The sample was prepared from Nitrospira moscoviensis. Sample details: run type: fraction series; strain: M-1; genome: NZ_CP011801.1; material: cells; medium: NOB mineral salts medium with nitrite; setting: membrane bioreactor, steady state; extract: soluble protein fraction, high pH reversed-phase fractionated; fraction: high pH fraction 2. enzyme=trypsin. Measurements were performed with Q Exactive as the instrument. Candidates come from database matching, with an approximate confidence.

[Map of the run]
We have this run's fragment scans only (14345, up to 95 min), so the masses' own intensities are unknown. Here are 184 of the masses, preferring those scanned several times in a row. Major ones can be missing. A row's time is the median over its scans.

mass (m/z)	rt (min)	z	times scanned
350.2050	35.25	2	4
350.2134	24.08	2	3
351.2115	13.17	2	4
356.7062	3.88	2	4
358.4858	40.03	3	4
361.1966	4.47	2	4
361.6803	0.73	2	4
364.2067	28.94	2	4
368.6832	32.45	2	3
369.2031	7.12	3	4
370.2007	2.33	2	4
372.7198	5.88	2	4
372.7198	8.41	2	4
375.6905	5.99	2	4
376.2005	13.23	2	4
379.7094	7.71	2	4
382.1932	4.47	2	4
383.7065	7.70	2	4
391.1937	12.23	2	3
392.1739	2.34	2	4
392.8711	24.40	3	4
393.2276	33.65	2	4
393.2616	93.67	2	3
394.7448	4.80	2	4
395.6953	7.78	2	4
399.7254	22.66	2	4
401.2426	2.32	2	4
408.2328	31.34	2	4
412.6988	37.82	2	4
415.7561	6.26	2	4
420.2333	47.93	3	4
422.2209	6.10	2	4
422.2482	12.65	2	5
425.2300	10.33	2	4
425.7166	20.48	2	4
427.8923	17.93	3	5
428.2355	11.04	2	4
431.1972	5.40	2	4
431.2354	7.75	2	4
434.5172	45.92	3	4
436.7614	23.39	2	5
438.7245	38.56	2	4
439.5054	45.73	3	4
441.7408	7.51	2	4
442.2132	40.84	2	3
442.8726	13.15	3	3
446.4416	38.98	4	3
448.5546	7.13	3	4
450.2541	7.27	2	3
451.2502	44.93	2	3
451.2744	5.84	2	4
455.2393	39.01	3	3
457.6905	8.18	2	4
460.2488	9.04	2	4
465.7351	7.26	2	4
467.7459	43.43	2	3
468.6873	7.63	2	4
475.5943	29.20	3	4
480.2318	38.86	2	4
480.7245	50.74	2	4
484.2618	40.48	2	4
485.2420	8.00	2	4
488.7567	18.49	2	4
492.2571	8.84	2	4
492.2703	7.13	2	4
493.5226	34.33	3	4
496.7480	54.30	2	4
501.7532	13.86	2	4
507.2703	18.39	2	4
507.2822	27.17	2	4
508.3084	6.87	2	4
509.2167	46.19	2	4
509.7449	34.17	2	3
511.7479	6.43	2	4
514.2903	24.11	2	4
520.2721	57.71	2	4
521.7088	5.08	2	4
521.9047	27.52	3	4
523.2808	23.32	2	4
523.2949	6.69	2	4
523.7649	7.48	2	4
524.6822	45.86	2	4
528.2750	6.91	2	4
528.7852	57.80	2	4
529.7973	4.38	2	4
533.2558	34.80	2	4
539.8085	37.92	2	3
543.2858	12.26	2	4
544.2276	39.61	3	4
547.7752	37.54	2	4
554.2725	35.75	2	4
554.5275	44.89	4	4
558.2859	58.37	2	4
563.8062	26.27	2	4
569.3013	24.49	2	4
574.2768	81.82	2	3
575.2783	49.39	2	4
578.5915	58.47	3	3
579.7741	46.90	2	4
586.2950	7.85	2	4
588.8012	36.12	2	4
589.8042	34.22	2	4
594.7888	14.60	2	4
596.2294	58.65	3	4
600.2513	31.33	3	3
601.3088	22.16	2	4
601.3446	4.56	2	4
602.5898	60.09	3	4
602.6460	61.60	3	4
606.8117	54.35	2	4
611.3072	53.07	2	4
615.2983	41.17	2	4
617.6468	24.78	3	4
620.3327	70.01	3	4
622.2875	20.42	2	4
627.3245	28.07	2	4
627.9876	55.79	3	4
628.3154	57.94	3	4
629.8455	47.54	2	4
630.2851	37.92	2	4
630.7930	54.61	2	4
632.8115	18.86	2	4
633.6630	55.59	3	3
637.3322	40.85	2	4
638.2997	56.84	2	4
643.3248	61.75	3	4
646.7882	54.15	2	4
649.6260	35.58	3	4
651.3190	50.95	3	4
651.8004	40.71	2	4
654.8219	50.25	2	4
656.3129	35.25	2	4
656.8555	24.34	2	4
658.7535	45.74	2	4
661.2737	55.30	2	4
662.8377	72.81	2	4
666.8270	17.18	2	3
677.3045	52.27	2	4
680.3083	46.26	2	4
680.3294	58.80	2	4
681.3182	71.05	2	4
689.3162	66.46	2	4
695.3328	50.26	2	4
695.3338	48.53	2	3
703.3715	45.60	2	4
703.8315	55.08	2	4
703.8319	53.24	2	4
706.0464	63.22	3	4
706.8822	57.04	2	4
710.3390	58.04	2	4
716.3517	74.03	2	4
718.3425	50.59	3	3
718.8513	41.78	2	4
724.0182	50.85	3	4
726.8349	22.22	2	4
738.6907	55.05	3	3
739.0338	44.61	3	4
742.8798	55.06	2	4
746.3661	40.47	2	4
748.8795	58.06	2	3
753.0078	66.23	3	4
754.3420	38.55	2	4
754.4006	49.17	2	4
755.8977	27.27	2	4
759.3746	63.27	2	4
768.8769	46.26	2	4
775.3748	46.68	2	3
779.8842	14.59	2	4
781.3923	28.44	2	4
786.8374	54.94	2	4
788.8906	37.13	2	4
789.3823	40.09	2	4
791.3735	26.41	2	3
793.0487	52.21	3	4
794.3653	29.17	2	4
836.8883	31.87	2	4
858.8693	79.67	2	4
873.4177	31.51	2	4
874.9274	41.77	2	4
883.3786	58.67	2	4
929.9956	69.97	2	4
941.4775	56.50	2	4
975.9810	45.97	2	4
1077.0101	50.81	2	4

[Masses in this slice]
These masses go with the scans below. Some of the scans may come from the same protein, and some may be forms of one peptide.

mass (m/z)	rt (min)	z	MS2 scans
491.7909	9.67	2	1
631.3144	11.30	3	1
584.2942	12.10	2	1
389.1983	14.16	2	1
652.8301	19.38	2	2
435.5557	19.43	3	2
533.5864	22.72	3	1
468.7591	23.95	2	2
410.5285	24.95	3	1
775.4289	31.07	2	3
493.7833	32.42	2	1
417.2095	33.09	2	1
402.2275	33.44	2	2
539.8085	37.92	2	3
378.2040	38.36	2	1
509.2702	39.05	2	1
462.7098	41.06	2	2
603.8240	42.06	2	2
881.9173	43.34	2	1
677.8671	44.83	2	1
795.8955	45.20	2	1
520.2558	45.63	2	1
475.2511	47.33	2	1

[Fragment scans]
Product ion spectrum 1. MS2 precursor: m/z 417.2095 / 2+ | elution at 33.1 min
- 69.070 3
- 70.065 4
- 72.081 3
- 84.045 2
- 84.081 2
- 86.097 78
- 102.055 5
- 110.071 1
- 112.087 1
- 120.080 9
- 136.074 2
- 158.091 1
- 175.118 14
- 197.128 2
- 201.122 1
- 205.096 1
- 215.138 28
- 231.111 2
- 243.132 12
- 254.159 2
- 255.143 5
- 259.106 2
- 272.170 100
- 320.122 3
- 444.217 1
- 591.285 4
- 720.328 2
Peak identities:
175.12 → y1
272.17 → y2
444.22 → y4
591.29 → y5
720.33 → y6
243.13 → b2
158.09 → y1-NH3
254.16 → y2-H2O
255.14 → y2-NH3
215.14 → a2
205.10 → internal FG
320.12 → internal FGD
70.07 → imm. P
84.05 → imm. E-H2O
86.10 → imm. L/I
102.06 → imm. E
112.09 → imm. R-NH3
120.08 → imm. F
First choice: IEFGDPR
Conf.: almost certain
Source protein: UDP-glucose 4-epimerase (capD, A0A0K2GG11)

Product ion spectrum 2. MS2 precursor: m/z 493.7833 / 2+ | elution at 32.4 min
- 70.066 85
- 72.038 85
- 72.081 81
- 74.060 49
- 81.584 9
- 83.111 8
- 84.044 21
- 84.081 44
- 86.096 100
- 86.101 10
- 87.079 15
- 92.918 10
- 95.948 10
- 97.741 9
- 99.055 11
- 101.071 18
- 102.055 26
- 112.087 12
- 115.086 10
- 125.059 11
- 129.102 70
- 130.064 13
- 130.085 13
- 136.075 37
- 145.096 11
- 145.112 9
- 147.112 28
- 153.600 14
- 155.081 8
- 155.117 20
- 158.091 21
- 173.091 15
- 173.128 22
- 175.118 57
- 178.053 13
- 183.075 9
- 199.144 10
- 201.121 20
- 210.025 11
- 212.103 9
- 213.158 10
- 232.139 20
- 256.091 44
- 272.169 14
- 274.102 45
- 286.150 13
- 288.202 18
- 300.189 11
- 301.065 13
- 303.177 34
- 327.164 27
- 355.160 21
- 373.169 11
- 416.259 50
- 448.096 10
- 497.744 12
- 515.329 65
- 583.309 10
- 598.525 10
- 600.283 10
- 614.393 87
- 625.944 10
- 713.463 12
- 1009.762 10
Peak identities:
175.12 → y1
232.14 → y2
303.18 → y3
416.26 → y4
515.33 → y5
614.39 → y6
713.46 → y7
274.10 → b3
373.17 → b4
158.09 → y1-NH3
286.15 → y3-NH3
256.09 → b3-H2O
355.16 → b4-H2O
173.13 → internal TV-CO
199.14 → internal VV
201.12 → internal TV
213.16 → internal VI
300.19 → internal TVV
72.08 → imm. V
74.06 → imm. T
86.10 → imm. L/I
112.09 → imm. R-NH3
First choice: GDTVVVIAGR
Conf.: almost certain
Source protein: Large ribosomal subunit protein uL24 (rplX, A0A0K2G9M7)

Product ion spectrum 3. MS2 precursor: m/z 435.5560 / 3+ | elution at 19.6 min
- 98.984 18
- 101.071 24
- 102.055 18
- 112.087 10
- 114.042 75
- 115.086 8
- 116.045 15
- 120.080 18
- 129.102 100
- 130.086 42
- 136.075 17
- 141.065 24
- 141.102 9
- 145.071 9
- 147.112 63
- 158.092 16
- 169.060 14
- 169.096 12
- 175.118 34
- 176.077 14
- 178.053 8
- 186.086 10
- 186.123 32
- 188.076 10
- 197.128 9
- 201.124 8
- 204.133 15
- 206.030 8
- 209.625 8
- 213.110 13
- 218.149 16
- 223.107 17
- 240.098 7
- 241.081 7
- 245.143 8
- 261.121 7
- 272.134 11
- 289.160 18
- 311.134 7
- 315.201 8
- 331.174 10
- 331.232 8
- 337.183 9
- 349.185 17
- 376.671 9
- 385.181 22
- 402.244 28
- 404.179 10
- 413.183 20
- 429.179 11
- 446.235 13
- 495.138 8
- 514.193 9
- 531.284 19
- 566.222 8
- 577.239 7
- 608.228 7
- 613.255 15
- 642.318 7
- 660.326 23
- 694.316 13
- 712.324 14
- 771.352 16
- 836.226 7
Peak identities:
175.12 → y1
289.16 → y2
402.24 → y3
531.28 → y4
660.33 → y5
186.12 → b2
349.19 → b3
446.24 → b4
158.09 → y1-NH3
272.13 → y2-NH3
642.32 → y5-H2O
771.35 → y6-NH3
169.10 → b2-NH3
331.17 → b3-H2O
101.07 → imm. Q
102.06 → imm. E
112.09 → imm. R-NH3
136.08 → imm. Y
First choice: GKYPAQEEINR
Conf.: almost certain
Source protein: uroporphyrinogen-III C-methyltransferase (hemD, A0A0K2GBE6)

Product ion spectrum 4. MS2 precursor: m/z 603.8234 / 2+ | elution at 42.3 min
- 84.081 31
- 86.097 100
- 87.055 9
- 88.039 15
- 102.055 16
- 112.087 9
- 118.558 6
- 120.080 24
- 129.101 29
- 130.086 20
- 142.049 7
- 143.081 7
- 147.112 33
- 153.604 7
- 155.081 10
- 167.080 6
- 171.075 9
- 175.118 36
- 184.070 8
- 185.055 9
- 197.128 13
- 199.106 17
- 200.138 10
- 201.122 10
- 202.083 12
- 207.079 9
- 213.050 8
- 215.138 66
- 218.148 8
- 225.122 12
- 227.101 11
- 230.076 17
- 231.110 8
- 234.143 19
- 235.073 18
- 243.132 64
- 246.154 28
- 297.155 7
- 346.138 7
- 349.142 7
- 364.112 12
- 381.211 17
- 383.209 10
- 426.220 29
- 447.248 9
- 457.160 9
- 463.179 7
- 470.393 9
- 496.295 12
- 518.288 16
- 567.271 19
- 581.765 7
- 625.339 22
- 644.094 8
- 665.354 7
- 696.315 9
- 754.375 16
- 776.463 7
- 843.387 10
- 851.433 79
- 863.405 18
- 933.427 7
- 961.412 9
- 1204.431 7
Peak identities:
175.12 → y1
246.15 → y2
383.21 → y3
496.30 → y4
625.34 → y5
754.38 → y6
851.43 → y7
426.22 → y7++
243.13 → b2
225.12 → b2-H2O
102.06 → a1
215.14 → a2
199.11 → internal PE-CO
227.10 → internal PE
86.10 → imm. L/I
112.09 → imm. R-NH3
First choice: ELLPEELHAR
Conf.: almost certain
Source protein: uroporphyrinogen-III C-methyltransferase (hemD, A0A0K2GBE6)
Probable second peptide in the scan: M[+15.9949]SEFEADFSK (2+, m/z 603.75): y1 147.11, y2 234.14, b2 235.07, b3 364.11, y3 381.21, y5 567.27, y6 696.32, y7 843.39

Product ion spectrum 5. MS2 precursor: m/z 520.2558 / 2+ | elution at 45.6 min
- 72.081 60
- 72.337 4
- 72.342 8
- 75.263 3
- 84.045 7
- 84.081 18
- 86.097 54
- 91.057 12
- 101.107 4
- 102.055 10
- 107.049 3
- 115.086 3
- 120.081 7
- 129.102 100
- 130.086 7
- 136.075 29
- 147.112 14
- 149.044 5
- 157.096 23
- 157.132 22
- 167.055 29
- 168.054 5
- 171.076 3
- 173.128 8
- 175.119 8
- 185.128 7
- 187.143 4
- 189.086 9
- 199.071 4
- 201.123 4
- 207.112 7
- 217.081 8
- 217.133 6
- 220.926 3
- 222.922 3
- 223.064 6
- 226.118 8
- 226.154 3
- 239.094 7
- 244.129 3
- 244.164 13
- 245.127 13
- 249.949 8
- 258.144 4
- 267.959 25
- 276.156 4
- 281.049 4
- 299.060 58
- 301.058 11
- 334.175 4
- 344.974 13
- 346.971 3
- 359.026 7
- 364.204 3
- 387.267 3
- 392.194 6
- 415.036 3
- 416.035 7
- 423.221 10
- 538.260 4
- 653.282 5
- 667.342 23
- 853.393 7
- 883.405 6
Peak identities:
147.11 → y1
276.16 → y2
423.22 → y3
667.34 → y5
334.18 → y5++
883.41 → y7
157.10 → b2
244.13 → b3
130.09 → y1-NH3
258.14 → y2-H2O
226.12 → b3-H2O
129.10 → a2
392.19 → internal PFF
72.08 → imm. V
84.05 → imm. E-H2O
84.08 → imm. K-NH3
101.11 → imm. K
102.06 → imm. E
120.08 → imm. F
First choice: GVSEPFFEK
Conf.: almost certain
Source protein: Sulfide-quinone reductase (sqr, A0A0K2GHC5)

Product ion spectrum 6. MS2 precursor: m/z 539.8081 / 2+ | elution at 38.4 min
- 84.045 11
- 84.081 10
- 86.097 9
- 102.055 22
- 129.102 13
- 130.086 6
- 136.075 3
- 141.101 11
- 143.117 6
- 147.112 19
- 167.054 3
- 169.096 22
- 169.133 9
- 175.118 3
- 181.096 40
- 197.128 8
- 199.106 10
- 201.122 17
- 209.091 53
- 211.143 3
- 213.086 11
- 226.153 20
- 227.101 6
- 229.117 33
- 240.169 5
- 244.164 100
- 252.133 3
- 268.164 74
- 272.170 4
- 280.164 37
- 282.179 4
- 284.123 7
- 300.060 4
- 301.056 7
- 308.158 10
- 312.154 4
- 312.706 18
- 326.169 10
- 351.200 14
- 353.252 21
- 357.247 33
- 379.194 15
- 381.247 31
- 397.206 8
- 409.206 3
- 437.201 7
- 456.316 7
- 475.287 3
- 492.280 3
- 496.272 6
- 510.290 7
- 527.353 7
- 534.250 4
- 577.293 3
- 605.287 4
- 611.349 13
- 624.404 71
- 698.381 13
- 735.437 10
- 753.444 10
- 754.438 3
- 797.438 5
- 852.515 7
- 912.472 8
Peak identities:
147.11 → y1
244.16 → y2
357.25 → y3
456.32 → y4
527.35 → y5
624.40 → y6
312.71 → y6++
753.44 → y7
852.52 → y8
475.29 → y9++
227.10 → b2
326.17 → b3
129.10 → y1-H2O
130.09 → y1-NH3
226.15 → y2-H2O
735.44 → y7-H2O
209.09 → b2-H2O
308.16 → b3-H2O
437.20 → b4-H2O
534.25 → b5-H2O
605.29 → b6-H2O
102.06 → a1
199.11 → a2
169.13 → internal PV-CO
197.13 → internal PV
201.12 → internal VE-CO
211.14 → internal LP
229.12 → internal VE
268.16 → internal PAV
381.25 → internal PAVL
397.21 → internal VEPA
84.05 → imm. E-H2O
84.08 → imm. K-NH3
86.10 → imm. L/I
First choice: EPVEPAVLPK
Conf.: almost certain
Source protein: ATP citrate lyase, alpha subunit (aclA, A0A0K2G940)
Probable second peptide in the scan: APDVSPEIPR (2+, m/z 540.78): b2 169.10, y1 175.12, y2 272.17, b3 284.12, y5 611.35, y6 698.38, y8 912.47

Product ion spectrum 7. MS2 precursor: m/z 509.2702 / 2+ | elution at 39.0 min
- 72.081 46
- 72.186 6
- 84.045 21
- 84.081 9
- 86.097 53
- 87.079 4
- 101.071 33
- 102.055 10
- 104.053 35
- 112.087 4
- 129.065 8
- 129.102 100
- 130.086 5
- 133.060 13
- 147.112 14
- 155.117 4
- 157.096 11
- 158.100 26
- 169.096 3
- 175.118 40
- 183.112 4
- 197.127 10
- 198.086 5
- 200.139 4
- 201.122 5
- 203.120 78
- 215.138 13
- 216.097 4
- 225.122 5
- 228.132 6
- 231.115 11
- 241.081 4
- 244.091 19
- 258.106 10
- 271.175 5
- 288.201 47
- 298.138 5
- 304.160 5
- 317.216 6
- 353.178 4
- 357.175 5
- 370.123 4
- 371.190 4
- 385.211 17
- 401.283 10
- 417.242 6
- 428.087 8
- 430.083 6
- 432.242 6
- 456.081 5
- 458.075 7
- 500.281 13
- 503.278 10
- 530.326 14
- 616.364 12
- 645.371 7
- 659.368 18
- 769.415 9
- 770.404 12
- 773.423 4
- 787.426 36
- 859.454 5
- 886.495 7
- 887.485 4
Peak identities:
175.12 → y1
288.20 → y2
401.28 → y3
530.33 → y4
659.37 → y5
787.43 → y6
886.50 → y7
231.12 → b2
271.18 → y2-NH3
769.42 → y6-H2O
770.40 → y6-NH3
385.21 → y6-H2O++
203.12 → a2
200.14 → internal VQ-CO
228.13 → internal VQ
258.11 → internal QE
357.18 → internal VQE
72.08 → imm. V
84.05 → imm. E-H2O
86.10 → imm. L/I
101.07 → imm. Q
102.06 → imm. E
104.05 → imm. M
112.09 → imm. R-NH3
First choice: MVQEELLR
Conf.: almost certain
Source protein: Ribonuclease VapC (vapC, A0A0K2GGQ0)

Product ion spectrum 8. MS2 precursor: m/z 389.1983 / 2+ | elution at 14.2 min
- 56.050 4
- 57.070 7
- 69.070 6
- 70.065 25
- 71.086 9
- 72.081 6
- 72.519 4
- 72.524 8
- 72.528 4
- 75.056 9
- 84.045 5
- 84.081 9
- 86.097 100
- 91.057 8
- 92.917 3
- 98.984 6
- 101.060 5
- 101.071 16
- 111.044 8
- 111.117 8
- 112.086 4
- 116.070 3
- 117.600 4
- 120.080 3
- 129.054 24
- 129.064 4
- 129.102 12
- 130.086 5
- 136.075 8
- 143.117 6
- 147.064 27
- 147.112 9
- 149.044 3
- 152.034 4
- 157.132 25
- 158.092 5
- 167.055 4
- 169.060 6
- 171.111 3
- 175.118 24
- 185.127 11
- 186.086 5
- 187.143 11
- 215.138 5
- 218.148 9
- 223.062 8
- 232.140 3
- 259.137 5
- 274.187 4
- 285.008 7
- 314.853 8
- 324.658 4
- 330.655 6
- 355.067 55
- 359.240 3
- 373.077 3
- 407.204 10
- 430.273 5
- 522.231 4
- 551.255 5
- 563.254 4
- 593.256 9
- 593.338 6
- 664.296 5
Peak identities:
175.12 → y1
407.20 → y3
522.23 → y4
185.13 → b2
158.09 → y1-NH3
259.14 → y2-NH3
157.13 → a2
86.10 → imm. L/I
112.09 → imm. R-NH3
First choice: LAADMTR
Conf.: almost certain
Source protein: Beta-lactamase (NITMOv2_1479, A0A0K2GAC8)

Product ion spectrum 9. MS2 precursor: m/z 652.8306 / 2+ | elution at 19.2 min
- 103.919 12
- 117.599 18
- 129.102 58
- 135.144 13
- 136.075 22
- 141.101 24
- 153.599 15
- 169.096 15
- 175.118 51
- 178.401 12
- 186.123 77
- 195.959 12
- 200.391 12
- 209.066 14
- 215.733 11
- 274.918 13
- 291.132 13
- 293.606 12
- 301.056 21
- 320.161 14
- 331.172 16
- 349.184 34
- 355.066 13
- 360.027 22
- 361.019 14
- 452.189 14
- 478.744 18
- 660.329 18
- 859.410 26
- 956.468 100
The same neutral mass as scan 3, at another charge and at about the same time. The peaks in common include scan 3's b2, b3, y1 and y5.
Peak identities:
175.12 → y1
660.33 → y5
859.41 → y7
956.47 → y8
478.74 → y8++
186.12 → b2
349.18 → b3
169.10 → b2-NH3
331.17 → b3-H2O
136.08 → imm. Y
First choice: GKYPAQEEINR
Conf.: almost certain
Source protein: uroporphyrinogen-III C-methyltransferase (hemD, A0A0K2GBE6)

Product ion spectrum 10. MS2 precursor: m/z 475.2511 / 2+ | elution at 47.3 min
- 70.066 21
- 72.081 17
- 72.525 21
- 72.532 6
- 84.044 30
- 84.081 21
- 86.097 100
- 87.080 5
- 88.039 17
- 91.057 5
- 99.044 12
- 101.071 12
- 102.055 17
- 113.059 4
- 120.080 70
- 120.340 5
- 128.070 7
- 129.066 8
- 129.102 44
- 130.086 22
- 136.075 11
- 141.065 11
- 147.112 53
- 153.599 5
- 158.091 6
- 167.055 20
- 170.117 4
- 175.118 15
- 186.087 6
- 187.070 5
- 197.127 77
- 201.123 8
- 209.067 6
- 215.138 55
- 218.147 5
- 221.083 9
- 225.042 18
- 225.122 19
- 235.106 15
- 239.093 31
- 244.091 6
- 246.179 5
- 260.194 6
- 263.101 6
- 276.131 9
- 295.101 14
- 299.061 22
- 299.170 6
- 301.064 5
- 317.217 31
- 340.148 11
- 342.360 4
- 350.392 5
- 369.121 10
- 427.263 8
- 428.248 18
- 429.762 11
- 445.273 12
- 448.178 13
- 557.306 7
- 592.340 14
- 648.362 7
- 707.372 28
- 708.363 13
Peak identities:
147.11 → y1
260.19 → y2
317.22 → y3
445.27 → y4
592.34 → y5
707.37 → y6
129.10 → y1-H2O
130.09 → y1-NH3
427.26 → y4-H2O
428.25 → y4-NH3
225.12 → b2-H2O
340.15 → b3-H2O
102.06 → a1
215.14 → a2
158.09 → internal QG-CO
186.09 → internal QG
235.11 → internal DF-CO
263.10 → internal DF
276.13 → internal FQ
299.17 → internal QGI
448.18 → internal DFQG
84.04 → imm. E-H2O
84.08 → imm. K-NH3
86.10 → imm. L/I
88.04 → imm. D
101.07 → imm. Q
120.08 → imm. F
First choice: ELDFQGIK
Conf.: almost certain
Source protein: Phosphoglucosamine mutase (glmM, A0A0K2GC66)

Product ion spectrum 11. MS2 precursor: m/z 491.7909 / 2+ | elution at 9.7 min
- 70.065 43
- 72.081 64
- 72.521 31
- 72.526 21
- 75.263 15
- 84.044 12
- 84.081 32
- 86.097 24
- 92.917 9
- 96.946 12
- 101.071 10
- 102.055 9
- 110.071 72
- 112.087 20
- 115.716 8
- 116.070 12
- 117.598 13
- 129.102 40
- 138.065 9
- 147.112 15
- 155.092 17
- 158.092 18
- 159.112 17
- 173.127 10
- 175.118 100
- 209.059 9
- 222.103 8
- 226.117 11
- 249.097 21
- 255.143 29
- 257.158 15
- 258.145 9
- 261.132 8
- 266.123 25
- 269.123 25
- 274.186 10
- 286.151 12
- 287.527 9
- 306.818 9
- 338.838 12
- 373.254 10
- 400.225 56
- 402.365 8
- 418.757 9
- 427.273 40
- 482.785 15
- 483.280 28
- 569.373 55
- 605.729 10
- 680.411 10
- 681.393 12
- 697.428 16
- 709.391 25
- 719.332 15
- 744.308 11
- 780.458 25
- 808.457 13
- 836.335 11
Peak identities:
175.12 → y1
274.19 → y2
373.25 → y3
569.37 → y5
697.43 → y6
427.27 → y7++
286.15 → b2
709.39 → b6
808.46 → b7
158.09 → y1-NH3
257.16 → y2-NH3
680.41 → y6-NH3
418.76 → y7-NH3++
269.12 → b2-NH3
102.06 → a1
482.79 → precursor-H2O++
483.28 → precursor-NH3++
226.12 → internal QP
70.07 → imm. P
72.08 → imm. V
84.04 → imm. E-H2O
101.07 → imm. Q
112.09 → imm. R-NH3
First choice: ERQPVVVR
Conf.: almost certain
Source protein: histidine kinase (NITMOv2_3002, A0A0K2GFP7)

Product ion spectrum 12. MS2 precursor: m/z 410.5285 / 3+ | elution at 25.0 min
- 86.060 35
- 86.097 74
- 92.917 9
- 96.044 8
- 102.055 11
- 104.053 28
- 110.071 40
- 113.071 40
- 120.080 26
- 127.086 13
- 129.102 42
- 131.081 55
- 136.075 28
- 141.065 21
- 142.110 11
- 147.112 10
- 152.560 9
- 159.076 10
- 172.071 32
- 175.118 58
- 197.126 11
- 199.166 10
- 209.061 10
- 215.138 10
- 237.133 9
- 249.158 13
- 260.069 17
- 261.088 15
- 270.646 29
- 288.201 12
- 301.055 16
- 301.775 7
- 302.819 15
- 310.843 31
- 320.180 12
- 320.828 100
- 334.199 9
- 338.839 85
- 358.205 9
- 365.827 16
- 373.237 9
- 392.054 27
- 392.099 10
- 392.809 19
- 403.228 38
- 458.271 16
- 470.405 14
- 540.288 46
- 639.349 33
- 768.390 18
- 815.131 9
Peak identities: none
First choice: none found

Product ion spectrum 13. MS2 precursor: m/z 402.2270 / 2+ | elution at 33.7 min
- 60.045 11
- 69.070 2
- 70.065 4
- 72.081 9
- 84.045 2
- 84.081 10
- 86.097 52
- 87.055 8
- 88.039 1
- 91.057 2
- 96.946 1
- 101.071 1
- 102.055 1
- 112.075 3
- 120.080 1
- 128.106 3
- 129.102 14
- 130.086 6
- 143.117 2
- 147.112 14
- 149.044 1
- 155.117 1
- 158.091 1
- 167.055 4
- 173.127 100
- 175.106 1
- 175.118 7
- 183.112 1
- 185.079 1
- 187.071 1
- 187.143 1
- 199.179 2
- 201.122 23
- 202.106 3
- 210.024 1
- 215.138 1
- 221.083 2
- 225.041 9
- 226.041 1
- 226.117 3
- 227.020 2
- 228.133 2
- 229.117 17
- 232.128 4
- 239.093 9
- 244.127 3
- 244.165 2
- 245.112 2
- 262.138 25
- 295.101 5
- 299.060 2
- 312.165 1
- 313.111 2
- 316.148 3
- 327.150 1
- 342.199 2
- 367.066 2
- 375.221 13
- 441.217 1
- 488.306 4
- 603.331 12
Peak identities:
147.11 → y1
262.14 → y2
375.22 → y3
488.31 → y4
603.33 → y5
201.12 → b2
316.15 → b3
129.10 → y1-H2O
130.09 → y1-NH3
244.13 → y2-H2O
245.11 → y2-NH3
183.11 → b2-H2O
60.05 → a1
173.13 → a2
229.12 → internal LD
342.20 → internal LDI
84.08 → imm. K-NH3
86.10 → imm. L/I
88.04 → imm. D
First choice: SLDIIDK
Conf.: almost certain
Source protein: Thiamine-binding protein domain-containing protein (NITMOv2_1746, A0A0K2GB19)

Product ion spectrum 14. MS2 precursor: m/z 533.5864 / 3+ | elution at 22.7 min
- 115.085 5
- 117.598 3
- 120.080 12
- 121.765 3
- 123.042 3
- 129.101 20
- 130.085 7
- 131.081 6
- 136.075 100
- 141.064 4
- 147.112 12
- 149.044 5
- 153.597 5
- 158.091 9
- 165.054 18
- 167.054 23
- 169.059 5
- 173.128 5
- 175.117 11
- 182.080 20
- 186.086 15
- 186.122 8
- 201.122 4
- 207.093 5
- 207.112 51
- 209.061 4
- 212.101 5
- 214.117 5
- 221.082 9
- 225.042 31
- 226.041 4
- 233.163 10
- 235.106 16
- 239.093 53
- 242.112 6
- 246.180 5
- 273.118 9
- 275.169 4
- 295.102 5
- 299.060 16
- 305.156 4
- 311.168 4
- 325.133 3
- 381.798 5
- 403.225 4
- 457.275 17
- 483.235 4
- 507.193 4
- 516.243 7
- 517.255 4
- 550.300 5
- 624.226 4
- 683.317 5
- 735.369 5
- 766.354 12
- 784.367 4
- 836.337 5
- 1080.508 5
Peak identities:
147.11 → y1
246.18 → y2
457.28 → y4
483.24 → y8++
1080.51 → y9
235.11 → b2
129.10 → y1-H2O
130.09 → y1-NH3
207.11 → a2
311.17 → internal PNV
136.08 → imm. Y
First choice: AYANVDNQHEPNVK
Conf.: highly likely
Source protein: RNA polymerase sigma factor (NITMOv2_3035, A0A0K2GER1)

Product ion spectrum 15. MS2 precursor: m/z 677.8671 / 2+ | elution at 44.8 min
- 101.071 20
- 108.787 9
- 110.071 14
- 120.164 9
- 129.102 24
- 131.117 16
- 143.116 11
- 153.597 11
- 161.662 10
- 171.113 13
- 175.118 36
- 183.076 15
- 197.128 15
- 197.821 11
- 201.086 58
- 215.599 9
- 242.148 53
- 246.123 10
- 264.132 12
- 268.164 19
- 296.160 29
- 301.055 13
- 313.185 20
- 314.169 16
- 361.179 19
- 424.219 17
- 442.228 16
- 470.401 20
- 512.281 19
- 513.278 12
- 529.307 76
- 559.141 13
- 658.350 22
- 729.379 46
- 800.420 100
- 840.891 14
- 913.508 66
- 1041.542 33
Peak identities:
175.12 → y1
529.31 → y5
658.35 → y6
800.42 → y8
913.51 → y9
201.09 → b2
314.17 → b3
442.23 → b4
512.28 → y5-NH3
183.08 → b2-H2O
296.16 → b3-H2O
424.22 → b4-H2O
197.13 → internal PV
242.15 → internal LQ
313.19 → internal ALQ
101.07 → imm. Q
First choice: EALQIAAEPVGTR
Conf.: almost certain
Source protein: histidine kinase (NITMOv2_3002, A0A0K2GFP7)

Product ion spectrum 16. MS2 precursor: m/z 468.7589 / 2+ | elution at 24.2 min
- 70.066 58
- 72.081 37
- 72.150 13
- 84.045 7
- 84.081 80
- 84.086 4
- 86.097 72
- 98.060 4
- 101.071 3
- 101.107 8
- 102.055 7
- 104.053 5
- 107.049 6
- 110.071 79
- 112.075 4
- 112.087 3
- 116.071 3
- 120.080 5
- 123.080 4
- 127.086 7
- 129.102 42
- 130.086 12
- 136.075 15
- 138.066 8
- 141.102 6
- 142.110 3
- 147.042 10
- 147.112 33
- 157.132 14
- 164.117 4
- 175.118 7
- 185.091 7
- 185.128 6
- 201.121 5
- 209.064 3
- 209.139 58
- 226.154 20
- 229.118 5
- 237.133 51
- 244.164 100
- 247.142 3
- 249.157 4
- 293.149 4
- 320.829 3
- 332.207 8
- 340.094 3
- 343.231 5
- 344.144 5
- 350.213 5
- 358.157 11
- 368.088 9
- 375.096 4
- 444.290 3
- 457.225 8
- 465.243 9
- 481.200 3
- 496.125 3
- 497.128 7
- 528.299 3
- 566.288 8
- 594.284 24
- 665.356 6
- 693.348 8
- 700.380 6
Peak identities:
147.11 → y1
244.16 → y2
343.23 → y3
700.38 → y6
237.13 → b2
350.21 → b3
465.24 → b4
594.28 → b5
693.35 → b6
129.10 → y1-H2O
130.09 → y1-NH3
226.15 → y2-H2O
332.21 → b3-H2O
209.14 → a2
566.29 → a5
665.36 → a6
201.12 → internal LD-CO
229.12 → internal LD
344.14 → internal DEV
358.16 → internal LDE
457.23 → internal VLDE
70.07 → imm. P
72.08 → imm. V
84.05 → imm. E-H2O
84.08 → imm. K-NH3
86.10 → imm. L/I
101.11 → imm. K
102.06 → imm. E
110.07 → imm. H
First choice: HVLDEVPK
Conf.: almost certain
Source protein: Putative ATPase, AAA family (NITMOv2_0800, A0A0K2G8G9)

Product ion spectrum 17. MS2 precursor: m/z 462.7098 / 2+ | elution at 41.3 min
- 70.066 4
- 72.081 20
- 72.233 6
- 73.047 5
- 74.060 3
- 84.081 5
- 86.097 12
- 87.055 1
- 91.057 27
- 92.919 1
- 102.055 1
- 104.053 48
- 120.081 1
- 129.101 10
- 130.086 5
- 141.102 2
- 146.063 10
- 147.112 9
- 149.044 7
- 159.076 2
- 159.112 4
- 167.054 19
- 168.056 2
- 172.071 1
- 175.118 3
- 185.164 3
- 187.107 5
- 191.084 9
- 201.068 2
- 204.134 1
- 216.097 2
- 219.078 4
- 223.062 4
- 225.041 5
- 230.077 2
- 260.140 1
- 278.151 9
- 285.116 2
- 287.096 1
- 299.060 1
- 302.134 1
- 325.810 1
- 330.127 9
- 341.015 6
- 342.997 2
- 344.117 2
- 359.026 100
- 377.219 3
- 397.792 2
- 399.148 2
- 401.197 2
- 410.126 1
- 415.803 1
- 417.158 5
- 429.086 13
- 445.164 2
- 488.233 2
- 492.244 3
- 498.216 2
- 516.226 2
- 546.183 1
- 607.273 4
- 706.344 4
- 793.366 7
Peak identities:
147.11 → y1
278.15 → y2
377.22 → y3
492.24 → y4
607.27 → y5
706.34 → y6
793.37 → y7
219.08 → b2
129.10 → y1-H2O
130.09 → y1-NH3
260.14 → y2-H2O
201.07 → b2-H2O
191.08 → a2
302.13 → internal SVD
330.13 → internal VDD
417.16 → internal SVDD
72.08 → imm. V
84.08 → imm. K-NH3
104.05 → imm. M
First choice: MSVDDVMK
Conf.: almost certain
Source protein: UDP-glucose 4-epimerase (capD, A0A0K2GG11)

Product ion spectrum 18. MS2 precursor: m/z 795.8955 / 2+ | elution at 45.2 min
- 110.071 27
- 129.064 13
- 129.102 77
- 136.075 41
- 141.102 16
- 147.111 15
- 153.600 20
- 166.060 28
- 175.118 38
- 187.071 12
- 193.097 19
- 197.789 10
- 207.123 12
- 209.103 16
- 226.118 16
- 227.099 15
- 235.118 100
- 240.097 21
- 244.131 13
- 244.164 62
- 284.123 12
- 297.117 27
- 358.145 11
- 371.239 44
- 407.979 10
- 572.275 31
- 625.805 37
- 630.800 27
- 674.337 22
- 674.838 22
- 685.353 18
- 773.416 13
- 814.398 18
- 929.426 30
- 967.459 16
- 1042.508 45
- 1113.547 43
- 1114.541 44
Peak identities:
175.12 → y1
572.28 → y5
685.35 → y6
814.40 → y7
929.43 → y8
1042.51 → y9
1113.55 → y10
625.81 → y11++
674.34 → y12++
110.07 → imm. H
674.84 → y12++ 13C
1114.54 → y10 13C
First choice: IEPHALDELPGQDR selected as M+1
Conf.: almost certain
Source protein: Peptidase M24 (NITMOv2_0188, A0A0K2G6Q5)

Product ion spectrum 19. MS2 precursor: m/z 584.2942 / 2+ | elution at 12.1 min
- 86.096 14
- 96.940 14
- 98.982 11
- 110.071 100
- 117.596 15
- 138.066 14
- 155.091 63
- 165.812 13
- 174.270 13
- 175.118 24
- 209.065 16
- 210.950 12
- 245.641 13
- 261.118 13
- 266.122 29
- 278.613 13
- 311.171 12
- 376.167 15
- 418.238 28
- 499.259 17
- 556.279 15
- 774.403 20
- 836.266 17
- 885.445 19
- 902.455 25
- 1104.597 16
Peak identities:
175.12 → y1
418.24 → y4
774.40 → y8
902.46 → y9
266.12 → b2
885.45 → y9-NH3
376.17 → b3-H2O
86.10 → imm. L/I
110.07 → imm. H
First choice: HQQGALDVSGR
Conf.: highly likely
Source protein: asparagine synthase (glutamine-hydrolyzing) (asnB, A0A0K2GGP6)

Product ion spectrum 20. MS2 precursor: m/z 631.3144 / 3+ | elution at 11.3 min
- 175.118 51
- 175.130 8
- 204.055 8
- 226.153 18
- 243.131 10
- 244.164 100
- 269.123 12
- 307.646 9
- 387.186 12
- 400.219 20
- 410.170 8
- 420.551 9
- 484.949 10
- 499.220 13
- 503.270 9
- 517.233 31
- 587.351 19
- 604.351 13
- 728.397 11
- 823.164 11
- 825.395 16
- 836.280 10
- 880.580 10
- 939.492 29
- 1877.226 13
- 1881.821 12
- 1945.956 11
Peak identities:
175.12 → y1
728.40 → y7
939.49 → y9
517.23 → b5
307.65 → b6++
499.22 → b5-H2O
269.12 → internal PNG
400.22 → internal EAAK
First choice: RADSSPPNQPNGPEAAKR
Conf.: highly likely
Source protein: Putative ATPase, AAA family (NITMOv2_0800, A0A0K2G8G9)

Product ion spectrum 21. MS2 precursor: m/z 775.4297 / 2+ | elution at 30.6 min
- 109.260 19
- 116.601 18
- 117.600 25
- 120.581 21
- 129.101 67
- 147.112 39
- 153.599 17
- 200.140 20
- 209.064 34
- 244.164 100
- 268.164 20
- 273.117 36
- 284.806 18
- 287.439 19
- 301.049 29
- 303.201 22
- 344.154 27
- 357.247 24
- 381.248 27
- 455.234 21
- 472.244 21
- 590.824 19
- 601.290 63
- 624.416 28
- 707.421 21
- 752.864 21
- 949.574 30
Against scan 6, the neutral mass is about 471.24 Da heavier. Recurring here: scan 6's y1, y2 and y3.
Peak identities:
147.11 → y1
244.16 → y2
357.25 → y3
949.57 → y9
273.12 → b3
344.15 → b4
472.24 → b5
601.29 → b6
129.10 → y1-H2O
200.14 → internal AK
268.16 → internal PAV
381.25 → internal PAVL
First choice: SGQAKEPVEPAVLPK
Conf.: almost certain
Source protein: ATP citrate lyase, alpha subunit (aclA, A0A0K2G940)

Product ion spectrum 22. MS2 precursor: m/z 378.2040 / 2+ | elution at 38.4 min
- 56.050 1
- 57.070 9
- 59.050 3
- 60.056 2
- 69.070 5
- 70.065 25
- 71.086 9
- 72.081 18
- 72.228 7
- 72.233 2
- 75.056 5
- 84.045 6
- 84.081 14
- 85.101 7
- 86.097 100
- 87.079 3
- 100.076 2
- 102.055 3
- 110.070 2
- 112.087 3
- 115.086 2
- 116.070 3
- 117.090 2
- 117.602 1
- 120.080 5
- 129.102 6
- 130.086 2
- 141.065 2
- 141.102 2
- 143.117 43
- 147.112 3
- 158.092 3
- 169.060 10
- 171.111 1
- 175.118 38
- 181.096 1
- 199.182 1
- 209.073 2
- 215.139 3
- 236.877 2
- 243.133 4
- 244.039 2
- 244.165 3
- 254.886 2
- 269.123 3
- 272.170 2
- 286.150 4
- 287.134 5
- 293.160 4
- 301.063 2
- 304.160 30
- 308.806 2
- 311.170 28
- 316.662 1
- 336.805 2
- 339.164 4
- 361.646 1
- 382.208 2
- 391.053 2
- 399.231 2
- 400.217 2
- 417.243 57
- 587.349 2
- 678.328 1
Peak identities:
175.12 → y1
304.16 → y2
417.24 → y3
587.35 → y5
169.06 → b2
339.16 → b4
158.09 → y1-NH3
286.15 → y2-H2O
287.13 → y2-NH3
399.23 → y3-H2O
400.22 → y3-NH3
84.05 → a1
141.07 → a2
311.17 → a4
143.12 → internal GI-CO
171.11 → internal GI
215.14 → internal LE-CO
243.13 → internal LE
86.10 → imm. L/I
102.06 → imm. E
112.09 → imm. R-NH3
First choice: [-17.0265]-QGGILER
Conf.: highly likely
Source protein: Large ribosomal subunit protein uL24 (rplX, A0A0K2G9M7)

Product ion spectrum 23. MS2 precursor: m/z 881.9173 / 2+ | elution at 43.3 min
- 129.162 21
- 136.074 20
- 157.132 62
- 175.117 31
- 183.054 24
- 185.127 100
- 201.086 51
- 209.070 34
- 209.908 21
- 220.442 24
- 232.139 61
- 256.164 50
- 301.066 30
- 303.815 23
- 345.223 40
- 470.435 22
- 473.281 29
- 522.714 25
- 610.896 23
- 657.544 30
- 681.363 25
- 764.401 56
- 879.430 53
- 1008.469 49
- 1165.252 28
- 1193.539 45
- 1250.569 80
Peak identities:
175.12 → y1
232.14 → y2
345.22 → y3
473.28 → y4
764.40 → y6
879.43 → y7
1008.47 → y8
1193.54 → y10
1250.57 → y11
185.13 → b2
256.16 → b3
157.13 → a2
201.09 → internal AE
136.07 → imm. Y
First choice: ALAEQGNAEDQYQLGR
Conf.: almost certain
Source protein: Beta-lactamase (NITMOv2_1479, A0A0K2GAC8)

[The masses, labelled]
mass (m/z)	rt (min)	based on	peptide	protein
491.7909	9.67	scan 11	ERQPVVVR	histidine kinase (A0A0K2GFP7)
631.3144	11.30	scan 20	RADSSPPNQPNGPEAAKR	Putative ATPase, AAA family (A0A0K2G8G9)
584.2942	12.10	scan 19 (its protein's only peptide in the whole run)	HQQGALDVSGR	asnB (rests on one peptide)
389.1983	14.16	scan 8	LAADMTR	Beta-lactamase (A0A0K2GAC8)
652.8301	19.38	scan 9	GKYPAQEEINR	hemD
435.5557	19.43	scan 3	GKYPAQEEINR	hemD
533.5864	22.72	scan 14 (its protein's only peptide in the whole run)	AYANVDNQHEPNVK	RNA polymerase sigma factor (A0A0K2GER1) (rests on one peptide)
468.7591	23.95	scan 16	HVLDEVPK	Putative ATPase, AAA family (A0A0K2G8G9)
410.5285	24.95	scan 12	not assigned	-
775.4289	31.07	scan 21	SGQAKEPVEPAVLPK	aclA
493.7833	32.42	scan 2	GDTVVVIAGR	rplX
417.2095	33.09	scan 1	IEFGDPR	capD
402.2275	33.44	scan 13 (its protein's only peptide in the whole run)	SLDIIDK	Thiamine-binding protein domain-containing protein (A0A0K2GB19) (rests on one peptide)
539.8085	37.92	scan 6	EPVEPAVLPK	aclA
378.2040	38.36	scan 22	[-17.0265]-QGGILER	rplX
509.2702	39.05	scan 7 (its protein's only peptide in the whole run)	MVQEELLR	vapC (rests on one peptide)
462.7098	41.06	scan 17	MSVDDVMK	capD
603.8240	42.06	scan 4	ELLPEELHAR	hemD
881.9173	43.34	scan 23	ALAEQGNAEDQYQLGR	Beta-lactamase (A0A0K2GAC8)
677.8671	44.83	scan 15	EALQIAAEPVGTR	histidine kinase (A0A0K2GFP7)
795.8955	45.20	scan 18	IEPHALDELPGQDR selected as M+1	Peptidase M24 (A0A0K2G6Q5)
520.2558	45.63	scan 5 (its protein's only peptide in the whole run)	GVSEPFFEK	sqr (rests on one peptide)
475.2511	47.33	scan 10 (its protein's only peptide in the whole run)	ELDFQGIK	glmM (rests on one peptide)

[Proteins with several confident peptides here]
- Scans 1 and 17: 2 peptides of UDP-glucose 4-epimerase (capD, A0A0K2GG11). These scans cover residues 50-56 and 68-75 of its 341 residues.
- Scans 2 and 22: 2 peptides of Large ribosomal subunit protein uL24 (rplX, A0A0K2G9M7). These scans cover residues 16-25 and 63-69 of its 113 residues.
- Scans 3, 4 and 9: 2 peptides of uroporphyrinogen-III C-methyltransferase (hemD, A0A0K2GBE6). These scans cover residues 66-76 and 398-407 of its 521 residues.
- Scans 6 and 21: 2 peptides of ATP citrate lyase, alpha subunit (aclA, A0A0K2G940). These scans cover residues 321-335 of its 606 residues.
- Scans 8 and 23: 2 peptides of Beta-lactamase (NITMOv2_1479, A0A0K2GAC8). These scans cover residues 43-58 and 165-171 of its 196 residues.
- Scans 11 and 15: 2 peptides of histidine kinase (NITMOv2_3002, A0A0K2GFP7). These scans cover residues 85-97 and 233-240 of its 667 residues.
- Scans 16 and 20: 2 peptides of Putative ATPase, AAA family (NITMOv2_0800, A0A0K2G8G9). These scans cover residues 6-23 and 213-220 of its 582 residues.